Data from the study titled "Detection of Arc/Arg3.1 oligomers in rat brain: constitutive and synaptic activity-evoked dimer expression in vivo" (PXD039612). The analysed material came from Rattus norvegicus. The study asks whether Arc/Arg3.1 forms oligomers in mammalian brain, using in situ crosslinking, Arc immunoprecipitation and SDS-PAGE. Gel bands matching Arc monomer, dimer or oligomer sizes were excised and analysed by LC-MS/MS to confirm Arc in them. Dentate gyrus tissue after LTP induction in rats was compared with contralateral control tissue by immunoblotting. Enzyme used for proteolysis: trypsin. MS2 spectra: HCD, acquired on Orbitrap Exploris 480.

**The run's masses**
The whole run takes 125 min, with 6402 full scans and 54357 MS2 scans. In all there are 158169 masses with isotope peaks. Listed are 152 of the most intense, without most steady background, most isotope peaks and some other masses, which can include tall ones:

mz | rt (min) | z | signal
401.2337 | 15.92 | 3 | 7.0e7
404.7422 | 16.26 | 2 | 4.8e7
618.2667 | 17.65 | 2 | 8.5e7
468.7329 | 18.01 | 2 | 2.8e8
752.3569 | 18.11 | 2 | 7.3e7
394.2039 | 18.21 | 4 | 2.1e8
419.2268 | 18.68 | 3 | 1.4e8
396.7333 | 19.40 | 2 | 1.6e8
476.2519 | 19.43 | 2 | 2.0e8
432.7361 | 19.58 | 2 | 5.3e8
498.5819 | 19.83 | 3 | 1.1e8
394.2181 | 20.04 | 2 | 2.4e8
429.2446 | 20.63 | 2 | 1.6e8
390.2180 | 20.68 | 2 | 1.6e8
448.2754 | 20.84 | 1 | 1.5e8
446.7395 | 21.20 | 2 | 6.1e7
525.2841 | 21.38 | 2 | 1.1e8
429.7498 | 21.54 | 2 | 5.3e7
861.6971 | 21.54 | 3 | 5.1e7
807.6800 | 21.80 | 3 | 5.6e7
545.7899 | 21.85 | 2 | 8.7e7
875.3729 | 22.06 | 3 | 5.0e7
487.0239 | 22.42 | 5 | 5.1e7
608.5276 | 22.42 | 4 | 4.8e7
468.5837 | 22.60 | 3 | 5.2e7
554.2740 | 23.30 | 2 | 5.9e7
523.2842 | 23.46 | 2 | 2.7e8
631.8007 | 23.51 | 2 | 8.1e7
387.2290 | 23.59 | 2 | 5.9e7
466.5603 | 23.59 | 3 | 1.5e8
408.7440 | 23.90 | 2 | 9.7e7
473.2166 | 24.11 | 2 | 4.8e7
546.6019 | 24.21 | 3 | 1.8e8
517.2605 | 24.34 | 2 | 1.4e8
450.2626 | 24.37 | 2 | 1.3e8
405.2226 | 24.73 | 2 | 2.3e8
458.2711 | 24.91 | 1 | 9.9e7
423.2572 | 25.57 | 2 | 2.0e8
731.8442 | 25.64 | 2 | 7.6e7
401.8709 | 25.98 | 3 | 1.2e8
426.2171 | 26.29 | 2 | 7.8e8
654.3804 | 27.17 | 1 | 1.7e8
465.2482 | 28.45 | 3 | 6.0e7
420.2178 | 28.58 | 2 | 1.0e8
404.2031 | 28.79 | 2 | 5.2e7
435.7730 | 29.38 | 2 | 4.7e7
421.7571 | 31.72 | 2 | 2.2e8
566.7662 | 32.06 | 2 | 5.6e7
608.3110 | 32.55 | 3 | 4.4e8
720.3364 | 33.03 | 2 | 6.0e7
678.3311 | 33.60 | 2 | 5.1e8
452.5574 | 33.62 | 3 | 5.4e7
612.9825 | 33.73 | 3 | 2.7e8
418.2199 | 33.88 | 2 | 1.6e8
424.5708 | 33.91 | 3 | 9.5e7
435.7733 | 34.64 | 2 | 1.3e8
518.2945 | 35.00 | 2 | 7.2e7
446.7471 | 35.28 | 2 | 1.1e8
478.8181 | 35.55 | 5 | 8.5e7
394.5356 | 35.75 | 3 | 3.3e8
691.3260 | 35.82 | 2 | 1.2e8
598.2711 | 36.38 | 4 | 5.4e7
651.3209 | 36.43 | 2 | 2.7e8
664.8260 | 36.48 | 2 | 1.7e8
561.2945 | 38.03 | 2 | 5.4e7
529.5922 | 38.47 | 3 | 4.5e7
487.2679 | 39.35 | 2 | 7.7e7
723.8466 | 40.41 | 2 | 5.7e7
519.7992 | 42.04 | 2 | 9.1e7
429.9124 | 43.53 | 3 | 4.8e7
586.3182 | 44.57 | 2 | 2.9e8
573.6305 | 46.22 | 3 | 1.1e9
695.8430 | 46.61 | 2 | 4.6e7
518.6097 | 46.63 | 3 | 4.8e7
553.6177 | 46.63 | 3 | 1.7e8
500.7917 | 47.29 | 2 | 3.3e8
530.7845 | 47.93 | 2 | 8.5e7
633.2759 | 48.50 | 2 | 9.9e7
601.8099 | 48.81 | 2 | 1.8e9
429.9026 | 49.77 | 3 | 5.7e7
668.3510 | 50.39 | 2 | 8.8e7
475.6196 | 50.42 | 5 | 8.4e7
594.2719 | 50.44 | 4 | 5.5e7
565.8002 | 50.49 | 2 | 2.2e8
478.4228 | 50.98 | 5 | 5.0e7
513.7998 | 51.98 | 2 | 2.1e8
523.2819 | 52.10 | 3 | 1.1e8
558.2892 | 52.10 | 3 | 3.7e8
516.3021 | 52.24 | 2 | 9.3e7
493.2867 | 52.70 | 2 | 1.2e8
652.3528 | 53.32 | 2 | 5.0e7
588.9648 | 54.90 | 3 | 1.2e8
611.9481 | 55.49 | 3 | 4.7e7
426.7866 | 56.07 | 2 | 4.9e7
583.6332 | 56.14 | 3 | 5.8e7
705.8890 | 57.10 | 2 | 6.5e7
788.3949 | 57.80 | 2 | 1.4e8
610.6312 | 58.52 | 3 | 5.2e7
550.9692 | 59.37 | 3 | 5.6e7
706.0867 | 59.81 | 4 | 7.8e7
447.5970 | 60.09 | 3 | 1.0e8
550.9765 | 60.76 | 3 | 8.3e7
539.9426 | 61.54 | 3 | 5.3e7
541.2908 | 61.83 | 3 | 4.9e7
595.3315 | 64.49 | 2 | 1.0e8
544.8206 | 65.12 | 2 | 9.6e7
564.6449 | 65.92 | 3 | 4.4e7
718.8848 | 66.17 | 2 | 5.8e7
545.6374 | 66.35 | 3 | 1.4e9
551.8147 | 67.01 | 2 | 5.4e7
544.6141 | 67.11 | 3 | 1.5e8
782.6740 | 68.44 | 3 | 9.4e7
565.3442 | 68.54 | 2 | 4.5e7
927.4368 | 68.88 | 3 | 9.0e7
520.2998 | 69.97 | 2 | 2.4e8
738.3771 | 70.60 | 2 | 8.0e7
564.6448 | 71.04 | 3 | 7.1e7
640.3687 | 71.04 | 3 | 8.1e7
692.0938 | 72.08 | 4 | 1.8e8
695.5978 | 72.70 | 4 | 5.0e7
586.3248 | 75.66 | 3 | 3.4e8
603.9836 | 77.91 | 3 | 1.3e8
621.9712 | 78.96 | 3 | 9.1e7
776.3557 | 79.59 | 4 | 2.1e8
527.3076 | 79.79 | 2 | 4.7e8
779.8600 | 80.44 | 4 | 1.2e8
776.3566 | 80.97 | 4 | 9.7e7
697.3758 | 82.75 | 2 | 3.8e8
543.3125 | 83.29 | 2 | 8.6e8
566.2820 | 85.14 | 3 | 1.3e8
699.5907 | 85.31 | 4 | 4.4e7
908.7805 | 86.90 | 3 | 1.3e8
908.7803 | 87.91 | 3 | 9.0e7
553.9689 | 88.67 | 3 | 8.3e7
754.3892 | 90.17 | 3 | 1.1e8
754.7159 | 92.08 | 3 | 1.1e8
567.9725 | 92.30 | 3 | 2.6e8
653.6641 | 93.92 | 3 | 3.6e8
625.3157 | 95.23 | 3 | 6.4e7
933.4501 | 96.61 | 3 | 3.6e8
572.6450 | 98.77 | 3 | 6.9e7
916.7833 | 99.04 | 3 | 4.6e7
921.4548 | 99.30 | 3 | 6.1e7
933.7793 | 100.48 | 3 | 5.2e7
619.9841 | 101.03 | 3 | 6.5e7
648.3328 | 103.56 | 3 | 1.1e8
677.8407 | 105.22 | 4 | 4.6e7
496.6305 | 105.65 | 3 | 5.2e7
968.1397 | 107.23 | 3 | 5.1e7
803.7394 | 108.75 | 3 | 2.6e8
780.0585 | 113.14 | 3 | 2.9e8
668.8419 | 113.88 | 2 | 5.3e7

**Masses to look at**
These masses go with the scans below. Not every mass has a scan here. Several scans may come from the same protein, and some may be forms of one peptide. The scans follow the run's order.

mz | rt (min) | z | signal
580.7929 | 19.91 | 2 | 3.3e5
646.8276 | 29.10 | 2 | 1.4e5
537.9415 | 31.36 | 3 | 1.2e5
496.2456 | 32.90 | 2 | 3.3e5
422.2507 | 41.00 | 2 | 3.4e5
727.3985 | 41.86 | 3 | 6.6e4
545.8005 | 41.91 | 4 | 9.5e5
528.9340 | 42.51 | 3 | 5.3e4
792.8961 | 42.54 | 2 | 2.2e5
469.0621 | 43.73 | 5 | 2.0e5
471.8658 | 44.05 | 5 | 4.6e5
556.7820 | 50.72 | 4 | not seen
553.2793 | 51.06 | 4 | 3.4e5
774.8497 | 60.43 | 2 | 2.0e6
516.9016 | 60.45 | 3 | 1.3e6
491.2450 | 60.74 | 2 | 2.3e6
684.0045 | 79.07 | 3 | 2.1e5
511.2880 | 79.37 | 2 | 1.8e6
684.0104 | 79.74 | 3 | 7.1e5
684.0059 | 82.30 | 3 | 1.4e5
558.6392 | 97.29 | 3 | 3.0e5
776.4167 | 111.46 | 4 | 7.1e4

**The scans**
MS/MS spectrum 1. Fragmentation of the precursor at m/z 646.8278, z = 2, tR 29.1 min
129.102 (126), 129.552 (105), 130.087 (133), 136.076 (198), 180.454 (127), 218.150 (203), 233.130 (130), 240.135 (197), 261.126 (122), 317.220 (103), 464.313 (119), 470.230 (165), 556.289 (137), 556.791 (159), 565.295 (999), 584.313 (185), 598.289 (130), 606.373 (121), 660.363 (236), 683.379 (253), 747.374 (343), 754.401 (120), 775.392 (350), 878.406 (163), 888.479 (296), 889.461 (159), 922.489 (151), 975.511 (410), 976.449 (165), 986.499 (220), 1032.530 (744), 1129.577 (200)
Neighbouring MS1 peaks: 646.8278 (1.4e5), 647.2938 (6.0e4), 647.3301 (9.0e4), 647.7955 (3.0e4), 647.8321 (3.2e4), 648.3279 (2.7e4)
Leading candidate: YPGSLDQSQVAK
Estimated confidence: confident
Protein: Beta-1,4 N-acetylgalactosaminyltransferase 1 (B4galnt1, Q10468)
Assigned peaks:
y2 218.15
y3 317.22
y6 660.36
y7 775.39
y8 888.48
y9 975.51
y10 1032.53
y11 1129.58
y11++ 565.30
b2 261.13
b9 976.45
y1-H2O 129.10
y1-NH3 130.09
y11-H2O++ 556.29
y11-NH3++ 556.79
a2 233.13
imm Y 136.08

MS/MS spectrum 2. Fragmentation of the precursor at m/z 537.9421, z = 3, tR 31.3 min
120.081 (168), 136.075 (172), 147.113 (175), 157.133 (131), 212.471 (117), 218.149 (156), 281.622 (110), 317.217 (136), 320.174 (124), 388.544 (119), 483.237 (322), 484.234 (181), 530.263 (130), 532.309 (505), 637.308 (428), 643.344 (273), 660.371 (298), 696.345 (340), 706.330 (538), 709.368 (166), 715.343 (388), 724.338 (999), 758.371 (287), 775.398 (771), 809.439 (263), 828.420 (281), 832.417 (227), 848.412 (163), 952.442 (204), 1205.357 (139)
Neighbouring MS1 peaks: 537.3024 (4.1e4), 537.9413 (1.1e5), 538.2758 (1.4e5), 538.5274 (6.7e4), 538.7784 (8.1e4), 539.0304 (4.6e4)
Compared with scan 1, this peptide measures about 319.16 Da heavier. Recurring here: scan 1's y2, y3, y6 and y7.
Leading candidate: YRYPGSLDQSQVAK
Estimated confidence: confident
Protein: Beta-1,4 N-acetylgalactosaminyltransferase 1 (B4galnt1, Q10468)
Assigned peaks:
y1 147.11
y2 218.15
y3 317.22
y5 532.31
y6 660.37
y7 775.40
b2 320.17
b3 483.24
b5 637.31
b6 724.34
b8 952.44
y6-NH3 643.34
y7-NH3 758.37
b6-H2O 706.33
a6 696.35
imm Y 136.08

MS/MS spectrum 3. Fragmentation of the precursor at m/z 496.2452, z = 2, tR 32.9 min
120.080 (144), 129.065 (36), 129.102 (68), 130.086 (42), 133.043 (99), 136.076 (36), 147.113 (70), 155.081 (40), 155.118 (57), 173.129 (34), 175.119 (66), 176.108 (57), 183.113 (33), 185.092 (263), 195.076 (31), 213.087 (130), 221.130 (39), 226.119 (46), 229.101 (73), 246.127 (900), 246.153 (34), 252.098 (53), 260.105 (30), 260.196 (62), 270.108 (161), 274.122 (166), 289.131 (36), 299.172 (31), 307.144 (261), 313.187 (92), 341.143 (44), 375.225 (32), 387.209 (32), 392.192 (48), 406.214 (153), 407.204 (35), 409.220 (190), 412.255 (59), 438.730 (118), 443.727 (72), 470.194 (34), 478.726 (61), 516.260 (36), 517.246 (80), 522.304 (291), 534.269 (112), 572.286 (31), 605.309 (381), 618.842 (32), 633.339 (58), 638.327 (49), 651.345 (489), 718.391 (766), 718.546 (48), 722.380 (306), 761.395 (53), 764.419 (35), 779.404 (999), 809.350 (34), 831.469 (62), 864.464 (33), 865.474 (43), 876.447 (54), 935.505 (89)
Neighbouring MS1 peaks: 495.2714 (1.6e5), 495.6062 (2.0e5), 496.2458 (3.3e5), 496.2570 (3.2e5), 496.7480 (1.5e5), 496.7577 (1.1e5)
Leading candidate: DPGAELYAR
Estimated confidence: confident
Protein: Beta-1,4 N-acetylgalactosaminyltransferase 1 (B4galnt1, Q10468)
Assigned peaks:
y1 175.12
y2 246.15
y3 409.22
y4 522.30
y5 651.35
y6 722.38
y7 779.40
y8 876.45
y8++ 438.73
b2 213.09
b3 270.11
b4 341.14
b5 470.19
y3-NH3 392.19
y5-H2O 633.34
y7-H2O 761.40
b2-H2O 195.08
b3-H2O 252.10
a2 185.09
int. GA 129.07
int. PG 155.08
int. PGA 226.12
imm Y 136.08
Looks chimeric with: C[Carbamidomethyl]ILAQVC[Carbamidomethyl]K, charge 2, m/z 496.26; its peaks: y1 147.11, b2 274.12, y2 307.14, y3 406.21, y4 534.27, y5 605.31, y6 718.39, y7 831.47

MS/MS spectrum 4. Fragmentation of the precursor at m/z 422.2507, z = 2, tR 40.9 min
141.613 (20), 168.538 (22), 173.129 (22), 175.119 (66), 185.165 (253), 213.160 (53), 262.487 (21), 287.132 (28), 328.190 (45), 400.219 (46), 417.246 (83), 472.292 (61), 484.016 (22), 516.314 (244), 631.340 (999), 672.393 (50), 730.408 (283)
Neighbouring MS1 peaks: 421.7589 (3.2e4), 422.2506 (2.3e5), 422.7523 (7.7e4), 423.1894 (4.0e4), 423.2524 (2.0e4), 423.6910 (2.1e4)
Leading candidate: LVDVLER
Estimated confidence: confident
Protein: Beta-1,4 N-acetylgalactosaminyltransferase 1 (B4galnt1, Q10468)
Assigned peaks:
y1 175.12
y3 417.25
y4 516.31
y5 631.34
y6 730.41
b2 213.16
b3 328.19
y2-NH3 287.13
y3-NH3 400.22
a2 185.17

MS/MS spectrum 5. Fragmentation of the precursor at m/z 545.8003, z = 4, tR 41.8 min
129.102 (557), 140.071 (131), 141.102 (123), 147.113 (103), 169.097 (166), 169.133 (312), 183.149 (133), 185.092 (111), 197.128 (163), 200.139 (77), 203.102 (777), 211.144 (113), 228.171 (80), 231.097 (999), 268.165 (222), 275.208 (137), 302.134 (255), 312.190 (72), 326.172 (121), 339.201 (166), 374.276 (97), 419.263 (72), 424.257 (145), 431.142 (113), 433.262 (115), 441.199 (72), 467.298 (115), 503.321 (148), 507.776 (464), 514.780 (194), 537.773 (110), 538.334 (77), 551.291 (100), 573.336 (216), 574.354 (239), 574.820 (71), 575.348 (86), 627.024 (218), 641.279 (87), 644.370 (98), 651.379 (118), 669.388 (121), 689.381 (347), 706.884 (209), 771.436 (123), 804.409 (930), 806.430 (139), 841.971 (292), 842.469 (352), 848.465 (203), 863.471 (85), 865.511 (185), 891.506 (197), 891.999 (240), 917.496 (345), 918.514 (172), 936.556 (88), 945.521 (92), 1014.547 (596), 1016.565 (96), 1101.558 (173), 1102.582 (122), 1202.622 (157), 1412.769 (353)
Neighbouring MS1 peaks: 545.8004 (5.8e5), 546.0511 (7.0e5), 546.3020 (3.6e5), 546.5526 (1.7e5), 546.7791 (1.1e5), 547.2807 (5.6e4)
Leading candidate: TEAPVAAKPLTSPLDDAEVKK
Estimated confidence: confident
Protein: Vesicle-associated membrane protein-associated protein B (Vapb, Q9Z269)
Assigned peaks:
y1 147.11
y2 275.21
y3 374.28
y4 503.32
y5 574.35
y6 689.38
y7 804.41
y8 917.50
y9 1014.55
y9++ 507.78
y10++ 551.29
y11 1202.62
y13 1412.77
y13++ 706.88
y16++ 841.97
y17++ 891.51
y18+++ 627.02
b2 231.10
b3 302.13
y1-H2O 129.10
b12-H2O++ 574.82
a2 203.10
int. AP-CO 141.10
int. AP 169.10
int. PV-CO 169.13
int. PL-CO 183.15
int. SP 185.09
int. PV 197.13
int. AK 200.14
int. PL 211.14
int. VK 228.17
int. APV 268.17
int. PLT 312.19
int. PLD 326.17
int. APVA 339.20
int. DDAE 431.14
int. PLDD 441.20
int. PVAAK 467.30
int. PLDDAE 641.28
y16++ isotope 842.47

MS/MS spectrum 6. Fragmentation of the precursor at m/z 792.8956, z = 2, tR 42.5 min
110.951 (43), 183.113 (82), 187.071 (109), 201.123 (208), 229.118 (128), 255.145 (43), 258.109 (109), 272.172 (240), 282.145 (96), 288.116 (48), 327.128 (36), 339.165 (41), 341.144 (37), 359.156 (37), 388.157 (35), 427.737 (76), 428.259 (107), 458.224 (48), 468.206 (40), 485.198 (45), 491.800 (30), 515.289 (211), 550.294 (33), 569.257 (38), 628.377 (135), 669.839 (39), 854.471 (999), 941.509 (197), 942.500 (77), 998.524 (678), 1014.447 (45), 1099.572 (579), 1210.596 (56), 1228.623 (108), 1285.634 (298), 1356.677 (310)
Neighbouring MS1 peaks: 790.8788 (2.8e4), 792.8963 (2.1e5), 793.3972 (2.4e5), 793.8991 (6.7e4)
Leading candidate: EVAGETGSPELSGVPR
Estimated confidence: confident
Protein: a variant or close relative of Brevican core protein (Bcan, P55068)
Assigned peaks:
y2 272.17
y4 428.26
y5 515.29
y6 628.38
y8 854.47
y8++ 427.74
y9 941.51
y10 998.52
y11 1099.57
y11++ 550.29
y12 1228.62
y13 1285.63
y14 1356.68
b2 229.12
y2-NH3 255.15
y12-H2O 1210.60
y14-H2O++ 669.84
b3-H2O 282.15
b4-H2O 339.17
b5-H2O 468.21
b6-H2O 569.26
a2 201.12
int. GE 187.07
int. AGE 258.11
int. GET 288.12
int. AGET 359.16

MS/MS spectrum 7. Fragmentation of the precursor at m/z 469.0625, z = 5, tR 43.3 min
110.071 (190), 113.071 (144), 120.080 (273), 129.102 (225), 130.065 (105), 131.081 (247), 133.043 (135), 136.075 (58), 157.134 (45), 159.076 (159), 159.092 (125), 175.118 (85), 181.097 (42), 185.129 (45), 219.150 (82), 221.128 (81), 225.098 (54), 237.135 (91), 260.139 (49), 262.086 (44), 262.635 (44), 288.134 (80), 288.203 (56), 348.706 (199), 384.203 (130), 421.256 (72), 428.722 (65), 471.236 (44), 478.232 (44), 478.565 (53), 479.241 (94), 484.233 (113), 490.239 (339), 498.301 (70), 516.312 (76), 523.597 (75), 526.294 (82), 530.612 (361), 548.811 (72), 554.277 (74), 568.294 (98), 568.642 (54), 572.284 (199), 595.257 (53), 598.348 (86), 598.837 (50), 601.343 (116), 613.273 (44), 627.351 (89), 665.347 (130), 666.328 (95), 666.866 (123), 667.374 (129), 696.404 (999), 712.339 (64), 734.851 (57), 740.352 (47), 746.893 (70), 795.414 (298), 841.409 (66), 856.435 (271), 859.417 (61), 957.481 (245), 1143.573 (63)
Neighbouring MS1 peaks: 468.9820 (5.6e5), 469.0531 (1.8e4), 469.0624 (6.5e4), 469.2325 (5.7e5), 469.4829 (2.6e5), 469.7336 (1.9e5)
Leading candidate: GVLGGALAIPC[Carbamidomethyl]HVHHLRPPPSR
Estimated confidence: fairly confident
Protein: Brevican core protein (Bcan, P55068)
Assigned peaks:
y1 175.12
y9++ 548.81
y10++ 598.35
y11++ 666.87
y12++ 746.89
y13++ 795.41
y13+++ 530.61
a2 129.10
imm H 110.07
imm C(cam) 133.04

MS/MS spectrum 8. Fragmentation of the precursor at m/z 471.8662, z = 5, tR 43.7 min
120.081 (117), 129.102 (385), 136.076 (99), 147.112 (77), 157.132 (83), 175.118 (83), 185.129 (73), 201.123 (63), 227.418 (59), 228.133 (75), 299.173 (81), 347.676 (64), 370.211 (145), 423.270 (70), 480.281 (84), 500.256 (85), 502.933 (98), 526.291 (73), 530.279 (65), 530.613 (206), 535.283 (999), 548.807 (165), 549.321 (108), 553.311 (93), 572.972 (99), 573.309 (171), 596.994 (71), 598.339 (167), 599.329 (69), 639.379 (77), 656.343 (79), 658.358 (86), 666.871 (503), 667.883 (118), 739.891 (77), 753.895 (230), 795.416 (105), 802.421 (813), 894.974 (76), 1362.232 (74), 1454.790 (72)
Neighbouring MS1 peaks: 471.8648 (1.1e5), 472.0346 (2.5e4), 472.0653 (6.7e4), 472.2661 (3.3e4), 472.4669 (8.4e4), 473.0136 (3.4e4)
Leading candidate: GVLGGALAIPC[Propionamide]HVHHLRPPPSR
Estimated confidence: tentative
Protein: Brevican core protein (Bcan, P55068), if the peptide is right
Assigned peaks:
y1 175.12
y5 553.31
y8++ 480.28
y9++ 548.81
y10++ 598.34
y11++ 666.87
y12++ 753.90
y12+++ 502.93
y13++ 802.42
y13+++ 535.28
y14+++ 572.97
b8 639.38
y11-NH3++ 658.36
a2 129.10
int. AL-CO 157.13
int. AL 185.13
int. LGG 228.13
int. LGGA 299.17
y14+++ isotope 573.31

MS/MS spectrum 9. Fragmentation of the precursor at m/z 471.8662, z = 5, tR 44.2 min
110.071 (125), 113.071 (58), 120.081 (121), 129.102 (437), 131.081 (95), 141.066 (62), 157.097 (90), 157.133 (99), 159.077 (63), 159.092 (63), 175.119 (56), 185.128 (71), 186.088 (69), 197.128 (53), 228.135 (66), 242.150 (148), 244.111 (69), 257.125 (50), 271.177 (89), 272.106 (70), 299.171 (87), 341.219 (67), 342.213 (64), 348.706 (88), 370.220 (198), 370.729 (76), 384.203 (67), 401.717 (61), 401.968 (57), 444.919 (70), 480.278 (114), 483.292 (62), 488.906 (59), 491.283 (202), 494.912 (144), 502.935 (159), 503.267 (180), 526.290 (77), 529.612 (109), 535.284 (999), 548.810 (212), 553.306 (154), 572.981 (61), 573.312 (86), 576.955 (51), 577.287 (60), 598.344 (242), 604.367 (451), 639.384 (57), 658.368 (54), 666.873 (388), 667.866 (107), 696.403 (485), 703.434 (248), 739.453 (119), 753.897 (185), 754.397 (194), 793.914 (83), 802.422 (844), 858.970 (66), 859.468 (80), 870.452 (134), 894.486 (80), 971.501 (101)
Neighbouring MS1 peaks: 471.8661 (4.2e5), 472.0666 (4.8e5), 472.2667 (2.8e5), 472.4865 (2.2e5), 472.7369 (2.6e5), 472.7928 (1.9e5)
Relative to scan 7, the neutral mass is about 14.02 Da heavier. The peaks in common include that scan's y1, y9++, y10++ and y11++. Moved by the same mass, divided by the ion's charge: that scan's y12++ to 753.90, y13++ to 802.42, y13+++ to 535.28.
Leading candidate: GVLGGALAIPC[Propionamide]HVHHLRPPPSR
Estimated confidence: fairly confident
Protein: Brevican core protein (Bcan, P55068)
Assigned peaks:
y1 175.12
y5 553.31
y8++ 480.28
y9++ 548.81
y10++ 598.34
y11++ 666.87
y11+++ 444.92
y12++ 753.90
y12+++ 502.94
y13++ 802.42
y13+++ 535.28
y14++ 858.97
y14+++ 572.98
y15++ 894.49
b2 157.10
b8 639.38
y11-NH3++ 658.37
y13-NH3++ 793.91
a2 129.10
int. AL-CO 157.13
int. AL 185.13
int. GGA 186.09
int. LGG 228.14
int. GAL 242.15
int. PC[Propionamide]-CO 244.11
int. PC[Propionamide] 272.11
int. LGGA 299.17
imm H 110.07
y12+++ isotope 503.27
y14+++ isotope 573.31
y12++ isotope 754.40
y14++ isotope 859.47

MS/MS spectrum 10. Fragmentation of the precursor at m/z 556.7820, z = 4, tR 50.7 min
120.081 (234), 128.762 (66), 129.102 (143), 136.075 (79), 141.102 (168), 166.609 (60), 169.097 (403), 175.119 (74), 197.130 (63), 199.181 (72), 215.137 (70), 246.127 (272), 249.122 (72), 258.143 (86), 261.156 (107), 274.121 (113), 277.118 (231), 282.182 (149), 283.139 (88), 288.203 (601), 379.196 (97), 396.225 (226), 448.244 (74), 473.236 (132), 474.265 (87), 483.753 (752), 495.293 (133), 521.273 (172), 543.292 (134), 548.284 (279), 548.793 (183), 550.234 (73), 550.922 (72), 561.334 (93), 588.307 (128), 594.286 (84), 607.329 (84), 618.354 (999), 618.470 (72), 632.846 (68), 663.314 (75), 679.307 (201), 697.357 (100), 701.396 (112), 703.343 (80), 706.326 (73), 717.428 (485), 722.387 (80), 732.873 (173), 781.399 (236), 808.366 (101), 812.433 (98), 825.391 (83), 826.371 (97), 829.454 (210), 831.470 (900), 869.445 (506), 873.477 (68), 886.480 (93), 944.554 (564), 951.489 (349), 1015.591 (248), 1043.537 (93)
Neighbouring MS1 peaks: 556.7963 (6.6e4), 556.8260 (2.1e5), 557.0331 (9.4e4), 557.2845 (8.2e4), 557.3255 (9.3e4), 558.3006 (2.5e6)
Leading candidate: C[Propionamide]VFELPAENAKPHDVEINK
Estimated confidence: tentative
Protein: Vesicle-associated membrane protein-associated protein B (Vapb, Q9Z269), if the peptide is right
Assigned peaks:
y2 261.16
y8 951.49
y11++ 632.85
y12++ 697.36
y13++ 732.87
y14++ 781.40
y14+++ 521.27
b2 274.12
b4 550.23
b5 663.31
y1-H2O 129.10
a2 246.13
imm F 120.08

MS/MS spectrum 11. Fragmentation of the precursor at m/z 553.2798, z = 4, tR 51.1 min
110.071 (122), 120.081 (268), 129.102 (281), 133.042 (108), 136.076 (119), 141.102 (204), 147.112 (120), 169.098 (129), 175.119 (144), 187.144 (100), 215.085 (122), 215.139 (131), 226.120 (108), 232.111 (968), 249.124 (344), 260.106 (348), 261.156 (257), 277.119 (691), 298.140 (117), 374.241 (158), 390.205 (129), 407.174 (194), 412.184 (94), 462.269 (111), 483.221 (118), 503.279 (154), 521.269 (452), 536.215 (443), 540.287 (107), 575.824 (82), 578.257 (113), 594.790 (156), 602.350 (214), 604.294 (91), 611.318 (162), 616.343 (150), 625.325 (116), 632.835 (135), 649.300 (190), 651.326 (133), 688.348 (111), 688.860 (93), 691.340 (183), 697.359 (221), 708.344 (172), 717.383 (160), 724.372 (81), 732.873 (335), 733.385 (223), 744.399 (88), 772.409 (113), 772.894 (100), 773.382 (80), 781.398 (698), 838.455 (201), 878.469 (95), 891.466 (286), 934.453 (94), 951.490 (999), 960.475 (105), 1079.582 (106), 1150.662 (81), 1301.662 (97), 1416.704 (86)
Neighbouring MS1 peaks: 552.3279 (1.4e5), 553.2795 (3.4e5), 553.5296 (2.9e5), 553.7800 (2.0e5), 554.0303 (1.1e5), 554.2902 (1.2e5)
Leading candidate: C[Carbamidomethyl]VFELPAENAKPHDVEINK
Estimated confidence: confident
Protein: Vesicle-associated membrane protein-associated protein B (Vapb, Q9Z269)
Assigned peaks:
y1 147.11
y2 261.16
y3 374.24
y4 503.28
y5 602.35
y6 717.38
y8 951.49
y9 1079.58
y9++ 540.29
y11++ 632.84
y12++ 697.36
y13++ 732.87
y14++ 781.40
y14+++ 521.27
b2 260.11
b3 407.17
b4 536.22
b5 649.30
y1-H2O 129.10
y8-NH3 934.45
y12-H2O++ 688.35
y14-NH3++ 772.89
a1 133.04
a2 232.11
int. PA-CO 141.10
int. PA 169.10
int. FE-CO 249.12
int. FE 277.12
int. PAE 298.14
int. PAEN 412.18
int. PAENA 483.22
int. PHDVE 578.26
int. PHDVEI 691.34
imm H 110.07
imm F 120.08

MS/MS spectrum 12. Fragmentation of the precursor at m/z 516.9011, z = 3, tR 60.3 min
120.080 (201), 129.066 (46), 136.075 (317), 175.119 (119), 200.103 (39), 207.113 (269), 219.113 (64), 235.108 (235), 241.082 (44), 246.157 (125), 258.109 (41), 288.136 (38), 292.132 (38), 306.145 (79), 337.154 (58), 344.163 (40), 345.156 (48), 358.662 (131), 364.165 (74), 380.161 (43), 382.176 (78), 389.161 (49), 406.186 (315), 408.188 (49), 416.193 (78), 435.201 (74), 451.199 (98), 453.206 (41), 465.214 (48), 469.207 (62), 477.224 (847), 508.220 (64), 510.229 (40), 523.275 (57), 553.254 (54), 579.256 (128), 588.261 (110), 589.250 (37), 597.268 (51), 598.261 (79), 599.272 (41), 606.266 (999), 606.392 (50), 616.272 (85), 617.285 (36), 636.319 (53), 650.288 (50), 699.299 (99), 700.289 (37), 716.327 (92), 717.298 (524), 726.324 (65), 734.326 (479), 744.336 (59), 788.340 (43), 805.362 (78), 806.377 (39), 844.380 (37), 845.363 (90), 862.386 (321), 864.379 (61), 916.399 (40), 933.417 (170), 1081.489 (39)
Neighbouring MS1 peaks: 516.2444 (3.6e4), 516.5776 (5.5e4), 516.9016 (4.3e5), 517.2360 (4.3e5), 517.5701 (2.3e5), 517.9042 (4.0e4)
Leading candidate: YAFSFAGAQEAC[Carbamidomethyl]AR
Estimated confidence: confident
Protein: Brevican core protein (Bcan, P55068)
Assigned peaks:
y1 175.12
y2 246.16
y3 406.19
y4 477.22
y5 606.27
y6 734.33
y7 805.36
y8 862.39
y9 933.42
b2 235.11
b3 382.18
b4 469.21
b5 616.27
b7 744.34
y3-NH3 389.16
y5-H2O 588.26
y6-NH3 717.30
y6-H2O++ 358.66
y7-NH3 788.34
y8-H2O 844.38
y8-NH3 845.36
y9-NH3 916.40
b3-H2O 364.17
b4-H2O 451.20
b5-H2O 598.26
b7-H2O 726.32
a2 207.11
int. AG 129.07
int. AQ 200.10
int. AF 219.11
int. QE 258.11
int. AFS-H2O 288.14
int. AFS 306.15
imm F 120.08
imm Y 136.08

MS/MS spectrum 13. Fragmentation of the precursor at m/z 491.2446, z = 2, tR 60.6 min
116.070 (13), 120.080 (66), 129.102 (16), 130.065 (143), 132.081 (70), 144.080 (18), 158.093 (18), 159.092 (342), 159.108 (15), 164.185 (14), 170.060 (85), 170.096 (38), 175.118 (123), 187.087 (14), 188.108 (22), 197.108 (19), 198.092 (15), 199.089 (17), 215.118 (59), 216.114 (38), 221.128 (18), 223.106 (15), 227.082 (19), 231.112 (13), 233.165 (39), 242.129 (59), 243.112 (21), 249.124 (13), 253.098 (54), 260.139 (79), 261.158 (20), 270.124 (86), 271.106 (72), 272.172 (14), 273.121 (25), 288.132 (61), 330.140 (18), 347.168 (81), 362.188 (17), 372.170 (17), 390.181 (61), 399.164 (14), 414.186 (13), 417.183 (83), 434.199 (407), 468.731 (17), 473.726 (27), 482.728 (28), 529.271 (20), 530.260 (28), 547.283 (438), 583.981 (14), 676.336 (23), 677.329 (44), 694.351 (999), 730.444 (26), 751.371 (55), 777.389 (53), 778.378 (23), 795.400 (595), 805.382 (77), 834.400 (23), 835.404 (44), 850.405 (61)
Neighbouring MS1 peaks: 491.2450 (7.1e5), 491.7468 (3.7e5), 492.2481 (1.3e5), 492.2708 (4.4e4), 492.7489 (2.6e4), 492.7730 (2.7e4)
Leading candidate: WTFLSGDR
Estimated confidence: confident
Protein: Brevican core protein (Bcan, P55068)
Assigned peaks:
y1 175.12
y3 347.17
y4 434.20
y5 547.28
y6 694.35
y7 795.40
b2 288.13
y1-NH3 158.09
y2-NH3 273.12
y3-NH3 330.14
y5-H2O 529.27
y5-NH3 530.26
y6-H2O 676.34
y6-NH3 677.33
y7-H2O 777.39
y7-NH3 778.38
b2-H2O 270.12
a2 260.14
precursor-NH3++ 482.73
int. TF-CO 221.13
int. TF-H2O 231.11
int. FL-CO 233.17
int. TF 249.12
int. FL 261.16
imm F 120.08
imm W 159.09

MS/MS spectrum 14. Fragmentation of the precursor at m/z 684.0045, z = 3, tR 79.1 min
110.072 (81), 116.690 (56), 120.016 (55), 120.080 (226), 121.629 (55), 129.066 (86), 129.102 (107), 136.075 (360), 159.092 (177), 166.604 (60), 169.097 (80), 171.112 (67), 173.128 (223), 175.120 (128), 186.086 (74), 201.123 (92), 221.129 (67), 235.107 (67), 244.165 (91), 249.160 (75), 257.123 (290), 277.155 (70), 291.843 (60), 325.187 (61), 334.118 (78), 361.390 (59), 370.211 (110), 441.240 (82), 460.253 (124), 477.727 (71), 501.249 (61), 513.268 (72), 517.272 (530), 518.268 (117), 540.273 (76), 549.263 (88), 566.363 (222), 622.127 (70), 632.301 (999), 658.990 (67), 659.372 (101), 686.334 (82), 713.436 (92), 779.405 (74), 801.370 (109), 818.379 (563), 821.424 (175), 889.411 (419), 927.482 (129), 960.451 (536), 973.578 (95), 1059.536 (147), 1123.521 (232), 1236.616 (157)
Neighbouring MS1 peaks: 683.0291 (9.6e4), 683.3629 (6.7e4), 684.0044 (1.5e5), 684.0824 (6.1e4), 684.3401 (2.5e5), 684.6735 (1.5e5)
Leading candidate: GAQIASTGQLYAAWN[Deamidated]GGLDR
Estimated confidence: confident
Protein: Brevican core protein (Bcan, P55068)
Assigned peaks:
y1 175.12
y4 460.25
y5 517.27
y6 632.30
y7 818.38
y8 889.41
y9 960.45
y10 1123.52
y11 1236.62
b2 129.07
b3 257.12
b4 370.21
b5 441.24
b8 686.33
b10 927.48
int. GL 171.11
int. GQ 186.09
int. YA 235.11
int. LY-CO 249.16
int. LY 277.16
imm Y 136.08
imm W 159.09

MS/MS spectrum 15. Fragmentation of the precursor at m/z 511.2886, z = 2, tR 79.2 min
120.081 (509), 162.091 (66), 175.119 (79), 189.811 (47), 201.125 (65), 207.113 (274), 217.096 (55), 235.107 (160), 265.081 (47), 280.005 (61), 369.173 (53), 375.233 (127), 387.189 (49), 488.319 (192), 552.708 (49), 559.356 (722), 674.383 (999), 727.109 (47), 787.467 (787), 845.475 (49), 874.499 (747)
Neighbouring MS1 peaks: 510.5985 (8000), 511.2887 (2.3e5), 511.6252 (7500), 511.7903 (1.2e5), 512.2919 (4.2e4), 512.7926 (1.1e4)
Leading candidate: FSLDALSLR
Estimated confidence: confident
Protein: Cytoplasmic dynein 1 light intermediate chain 1 (Dync1li1, Q9QXU8)
Assigned peaks:
y1 175.12
y3 375.23
y4 488.32
y5 559.36
y6 674.38
y7 787.47
y8 874.50
b2 235.11
b2-H2O 217.10
a2 207.11
int. SL 201.13
int. SLDA 387.19
imm F 120.08

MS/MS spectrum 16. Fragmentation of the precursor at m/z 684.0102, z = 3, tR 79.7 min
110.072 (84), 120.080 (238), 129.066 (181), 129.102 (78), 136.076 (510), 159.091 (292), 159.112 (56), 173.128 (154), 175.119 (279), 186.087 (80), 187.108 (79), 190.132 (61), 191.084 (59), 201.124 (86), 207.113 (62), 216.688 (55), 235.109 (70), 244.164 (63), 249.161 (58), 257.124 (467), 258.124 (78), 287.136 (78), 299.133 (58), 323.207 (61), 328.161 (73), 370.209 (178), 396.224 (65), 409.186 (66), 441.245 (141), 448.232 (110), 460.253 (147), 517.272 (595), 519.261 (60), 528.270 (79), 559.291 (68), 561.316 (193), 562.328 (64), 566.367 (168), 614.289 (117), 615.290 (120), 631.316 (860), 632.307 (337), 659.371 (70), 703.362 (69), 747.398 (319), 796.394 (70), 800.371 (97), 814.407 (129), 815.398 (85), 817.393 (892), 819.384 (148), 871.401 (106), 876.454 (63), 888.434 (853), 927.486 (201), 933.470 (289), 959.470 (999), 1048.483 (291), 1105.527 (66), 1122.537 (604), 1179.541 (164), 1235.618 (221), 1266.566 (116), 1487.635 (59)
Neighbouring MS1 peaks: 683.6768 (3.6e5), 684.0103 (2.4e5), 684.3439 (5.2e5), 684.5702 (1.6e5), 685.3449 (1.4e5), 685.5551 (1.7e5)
Leading candidate: GAQIASTGQLYAAWNGGLDR picked at isotope +1
Estimated confidence: confident
Protein: Brevican core protein (Bcan, P55068)
Assigned peaks:
y1 175.12
y4 460.25
y5 517.27
y6 631.32
y7 817.39
y8 888.43
y9 959.47
y10 1122.54
y11 1235.62
b2 129.07
b3 257.12
b4 370.21
b5 441.25
b9 814.41
b10 927.49
y6-NH3 614.29
y7-NH3 800.37
y8-NH3 871.40
b9-H2O 796.39
int. GQ 186.09
int. YA-CO 207.11
int. YA 235.11
int. AW 258.12
int. TGQ 287.14
imm Y 136.08
imm W 159.09
y6-NH3 isotope 615.29

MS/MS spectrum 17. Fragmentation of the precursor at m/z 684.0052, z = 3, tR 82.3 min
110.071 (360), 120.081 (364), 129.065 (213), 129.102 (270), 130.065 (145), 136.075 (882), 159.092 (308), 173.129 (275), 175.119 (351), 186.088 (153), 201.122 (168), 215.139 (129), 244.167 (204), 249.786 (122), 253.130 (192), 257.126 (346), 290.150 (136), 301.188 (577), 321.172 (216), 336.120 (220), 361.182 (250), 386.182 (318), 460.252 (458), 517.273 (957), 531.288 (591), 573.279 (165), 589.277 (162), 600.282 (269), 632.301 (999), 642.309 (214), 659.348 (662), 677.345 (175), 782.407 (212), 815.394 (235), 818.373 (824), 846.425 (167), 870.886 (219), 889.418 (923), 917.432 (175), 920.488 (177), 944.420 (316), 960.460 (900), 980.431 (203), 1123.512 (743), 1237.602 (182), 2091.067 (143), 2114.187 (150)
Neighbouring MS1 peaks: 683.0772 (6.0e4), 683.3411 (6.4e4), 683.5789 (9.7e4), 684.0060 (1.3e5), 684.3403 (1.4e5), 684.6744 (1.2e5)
Same precursor as scan 14, but 3 min later. Recurring here: scan 14's y1, y4, y5, y6, y7, y8, y9 and y10.
Leading candidate: GAQIASTGQLYAAWN[Deamidated]GGLDR
Estimated confidence: confident
Protein: Brevican core protein (Bcan, P55068)
Assigned peaks:
y1 175.12
y2 290.15
y4 460.25
y5 517.27
y6 632.30
y7 818.37
y8 889.42
y9 960.46
y10 1123.51
b2 129.07
b3 257.13
int. GQ 186.09
imm Y 136.08
imm W 159.09

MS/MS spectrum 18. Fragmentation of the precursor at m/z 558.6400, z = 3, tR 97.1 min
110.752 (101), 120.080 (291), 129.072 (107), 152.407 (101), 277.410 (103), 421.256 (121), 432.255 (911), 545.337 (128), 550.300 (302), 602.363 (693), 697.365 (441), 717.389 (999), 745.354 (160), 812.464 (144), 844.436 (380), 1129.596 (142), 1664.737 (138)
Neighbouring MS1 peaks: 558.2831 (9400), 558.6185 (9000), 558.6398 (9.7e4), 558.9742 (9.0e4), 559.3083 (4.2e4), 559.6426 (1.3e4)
Leading candidate: VAHLEFFLDGLGSLR
Estimated confidence: confident
Protein: Beta-1,4 N-acetylgalactosaminyltransferase 1 (B4galnt1, Q10468)
Assigned peaks:
y4 432.26
y5 545.34
y6 602.36
y7 717.39
b4 421.26
b5 550.30
b6 697.37
b7 844.44
y8-H2O 812.46
imm F 120.08

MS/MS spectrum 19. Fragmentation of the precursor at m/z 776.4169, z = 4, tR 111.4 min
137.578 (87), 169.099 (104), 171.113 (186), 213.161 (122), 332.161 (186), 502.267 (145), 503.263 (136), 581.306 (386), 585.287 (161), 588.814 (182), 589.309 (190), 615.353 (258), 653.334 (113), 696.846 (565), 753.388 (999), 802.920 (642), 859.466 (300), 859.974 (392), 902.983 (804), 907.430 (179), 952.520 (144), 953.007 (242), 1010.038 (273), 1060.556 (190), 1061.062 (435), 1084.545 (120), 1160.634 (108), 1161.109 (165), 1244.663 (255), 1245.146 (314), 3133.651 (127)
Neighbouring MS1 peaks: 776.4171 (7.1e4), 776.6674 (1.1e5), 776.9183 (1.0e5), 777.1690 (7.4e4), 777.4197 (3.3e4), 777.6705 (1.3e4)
Leading candidate: VALPAYPASLTDVSLVLSELRPNDSGVYR
Estimated confidence: confident
Protein: Brevican core protein (Bcan, P55068)
Assigned peaks:
y5 581.31
y8 907.43
y10++ 588.81
y11++ 653.33
y12++ 696.85
y13++ 753.39
y14++ 802.92
y15++ 859.47
y16++ 902.98
y17++ 952.52
y18++ 1010.04
y19++ 1060.56
y21++ 1160.63
y23++ 1244.66
b2 171.11
b6 615.35
int. PA 169.10
int. LV 213.16
int. PAY 332.16
int. PASLTD 585.29
y15++ isotope 859.97
y19++ isotope 1061.06

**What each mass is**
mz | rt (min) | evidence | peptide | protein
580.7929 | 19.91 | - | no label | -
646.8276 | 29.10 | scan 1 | YPGSLDQSQVAK | B4galnt1
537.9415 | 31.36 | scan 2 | YRYPGSLDQSQVAK | B4galnt1
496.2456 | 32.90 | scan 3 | DPGAELYAR | B4galnt1
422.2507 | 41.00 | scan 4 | LVDVLER | B4galnt1
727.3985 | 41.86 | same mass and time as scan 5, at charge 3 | TEAPVAAKPLTSPLDDAEVKK | Vapb
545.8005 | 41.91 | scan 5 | TEAPVAAKPLTSPLDDAEVKK | Vapb
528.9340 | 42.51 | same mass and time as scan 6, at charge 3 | EVAGETGSPELSGVPR | a variant or close relative of Bcan
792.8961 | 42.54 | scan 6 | EVAGETGSPELSGVPR | a variant or close relative of Bcan
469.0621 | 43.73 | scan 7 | GVLGGALAIPC[Carbamidomethyl]HVHHLRPPPSR | Bcan
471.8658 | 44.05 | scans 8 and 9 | GVLGGALAIPC[Propionamide]HVHHLRPPPSR | Bcan
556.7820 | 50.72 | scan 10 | C[Propionamide]VFELPAENAKPHDVEINK (only a guess) | Vapb, if the peptide is right
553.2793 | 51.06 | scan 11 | C[Carbamidomethyl]VFELPAENAKPHDVEINK | Vapb
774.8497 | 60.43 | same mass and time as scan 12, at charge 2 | YAFSFAGAQEAC[Carbamidomethyl]AR | Bcan
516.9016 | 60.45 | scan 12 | YAFSFAGAQEAC[Carbamidomethyl]AR | Bcan
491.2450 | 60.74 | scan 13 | WTFLSGDR | Bcan
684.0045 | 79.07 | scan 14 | GAQIASTGQLYAAWN[Deamidated]GGLDR | Bcan
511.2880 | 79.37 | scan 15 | FSLDALSLR | Dync1li1
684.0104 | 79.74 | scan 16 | GAQIASTGQLYAAWNGGLDR picked at isotope +1 | Bcan
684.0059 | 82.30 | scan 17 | GAQIASTGQLYAAWN[Deamidated]GGLDR | Bcan
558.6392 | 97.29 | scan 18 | VAHLEFFLDGLGSLR | B4galnt1
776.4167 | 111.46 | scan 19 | VALPAYPASLTDVSLVLSELRPNDSGVYR | Bcan

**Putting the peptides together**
- Scans 1, 2, 3, 4 and 18: 5 peptides of Beta-1,4 N-acetylgalactosaminyltransferase 1 (B4galnt1, Q10468). These scans cover residues 370-376, 458-472 and 495-517 of its 533 residues.
- Scans 5 and 11: 2 peptides of Vesicle-associated membrane protein-associated protein B (Vapb, Q9Z269). These scans cover residues 121-139 and 148-168 of its 243 residues. Scan 10 may belong here too.
- Scans 6, 7, 9, 12, 13, 14, 16, 17 and 19: 6 peptides of Brevican core protein (Bcan, P55068) or of its close relatives. Scan 8 may belong here too.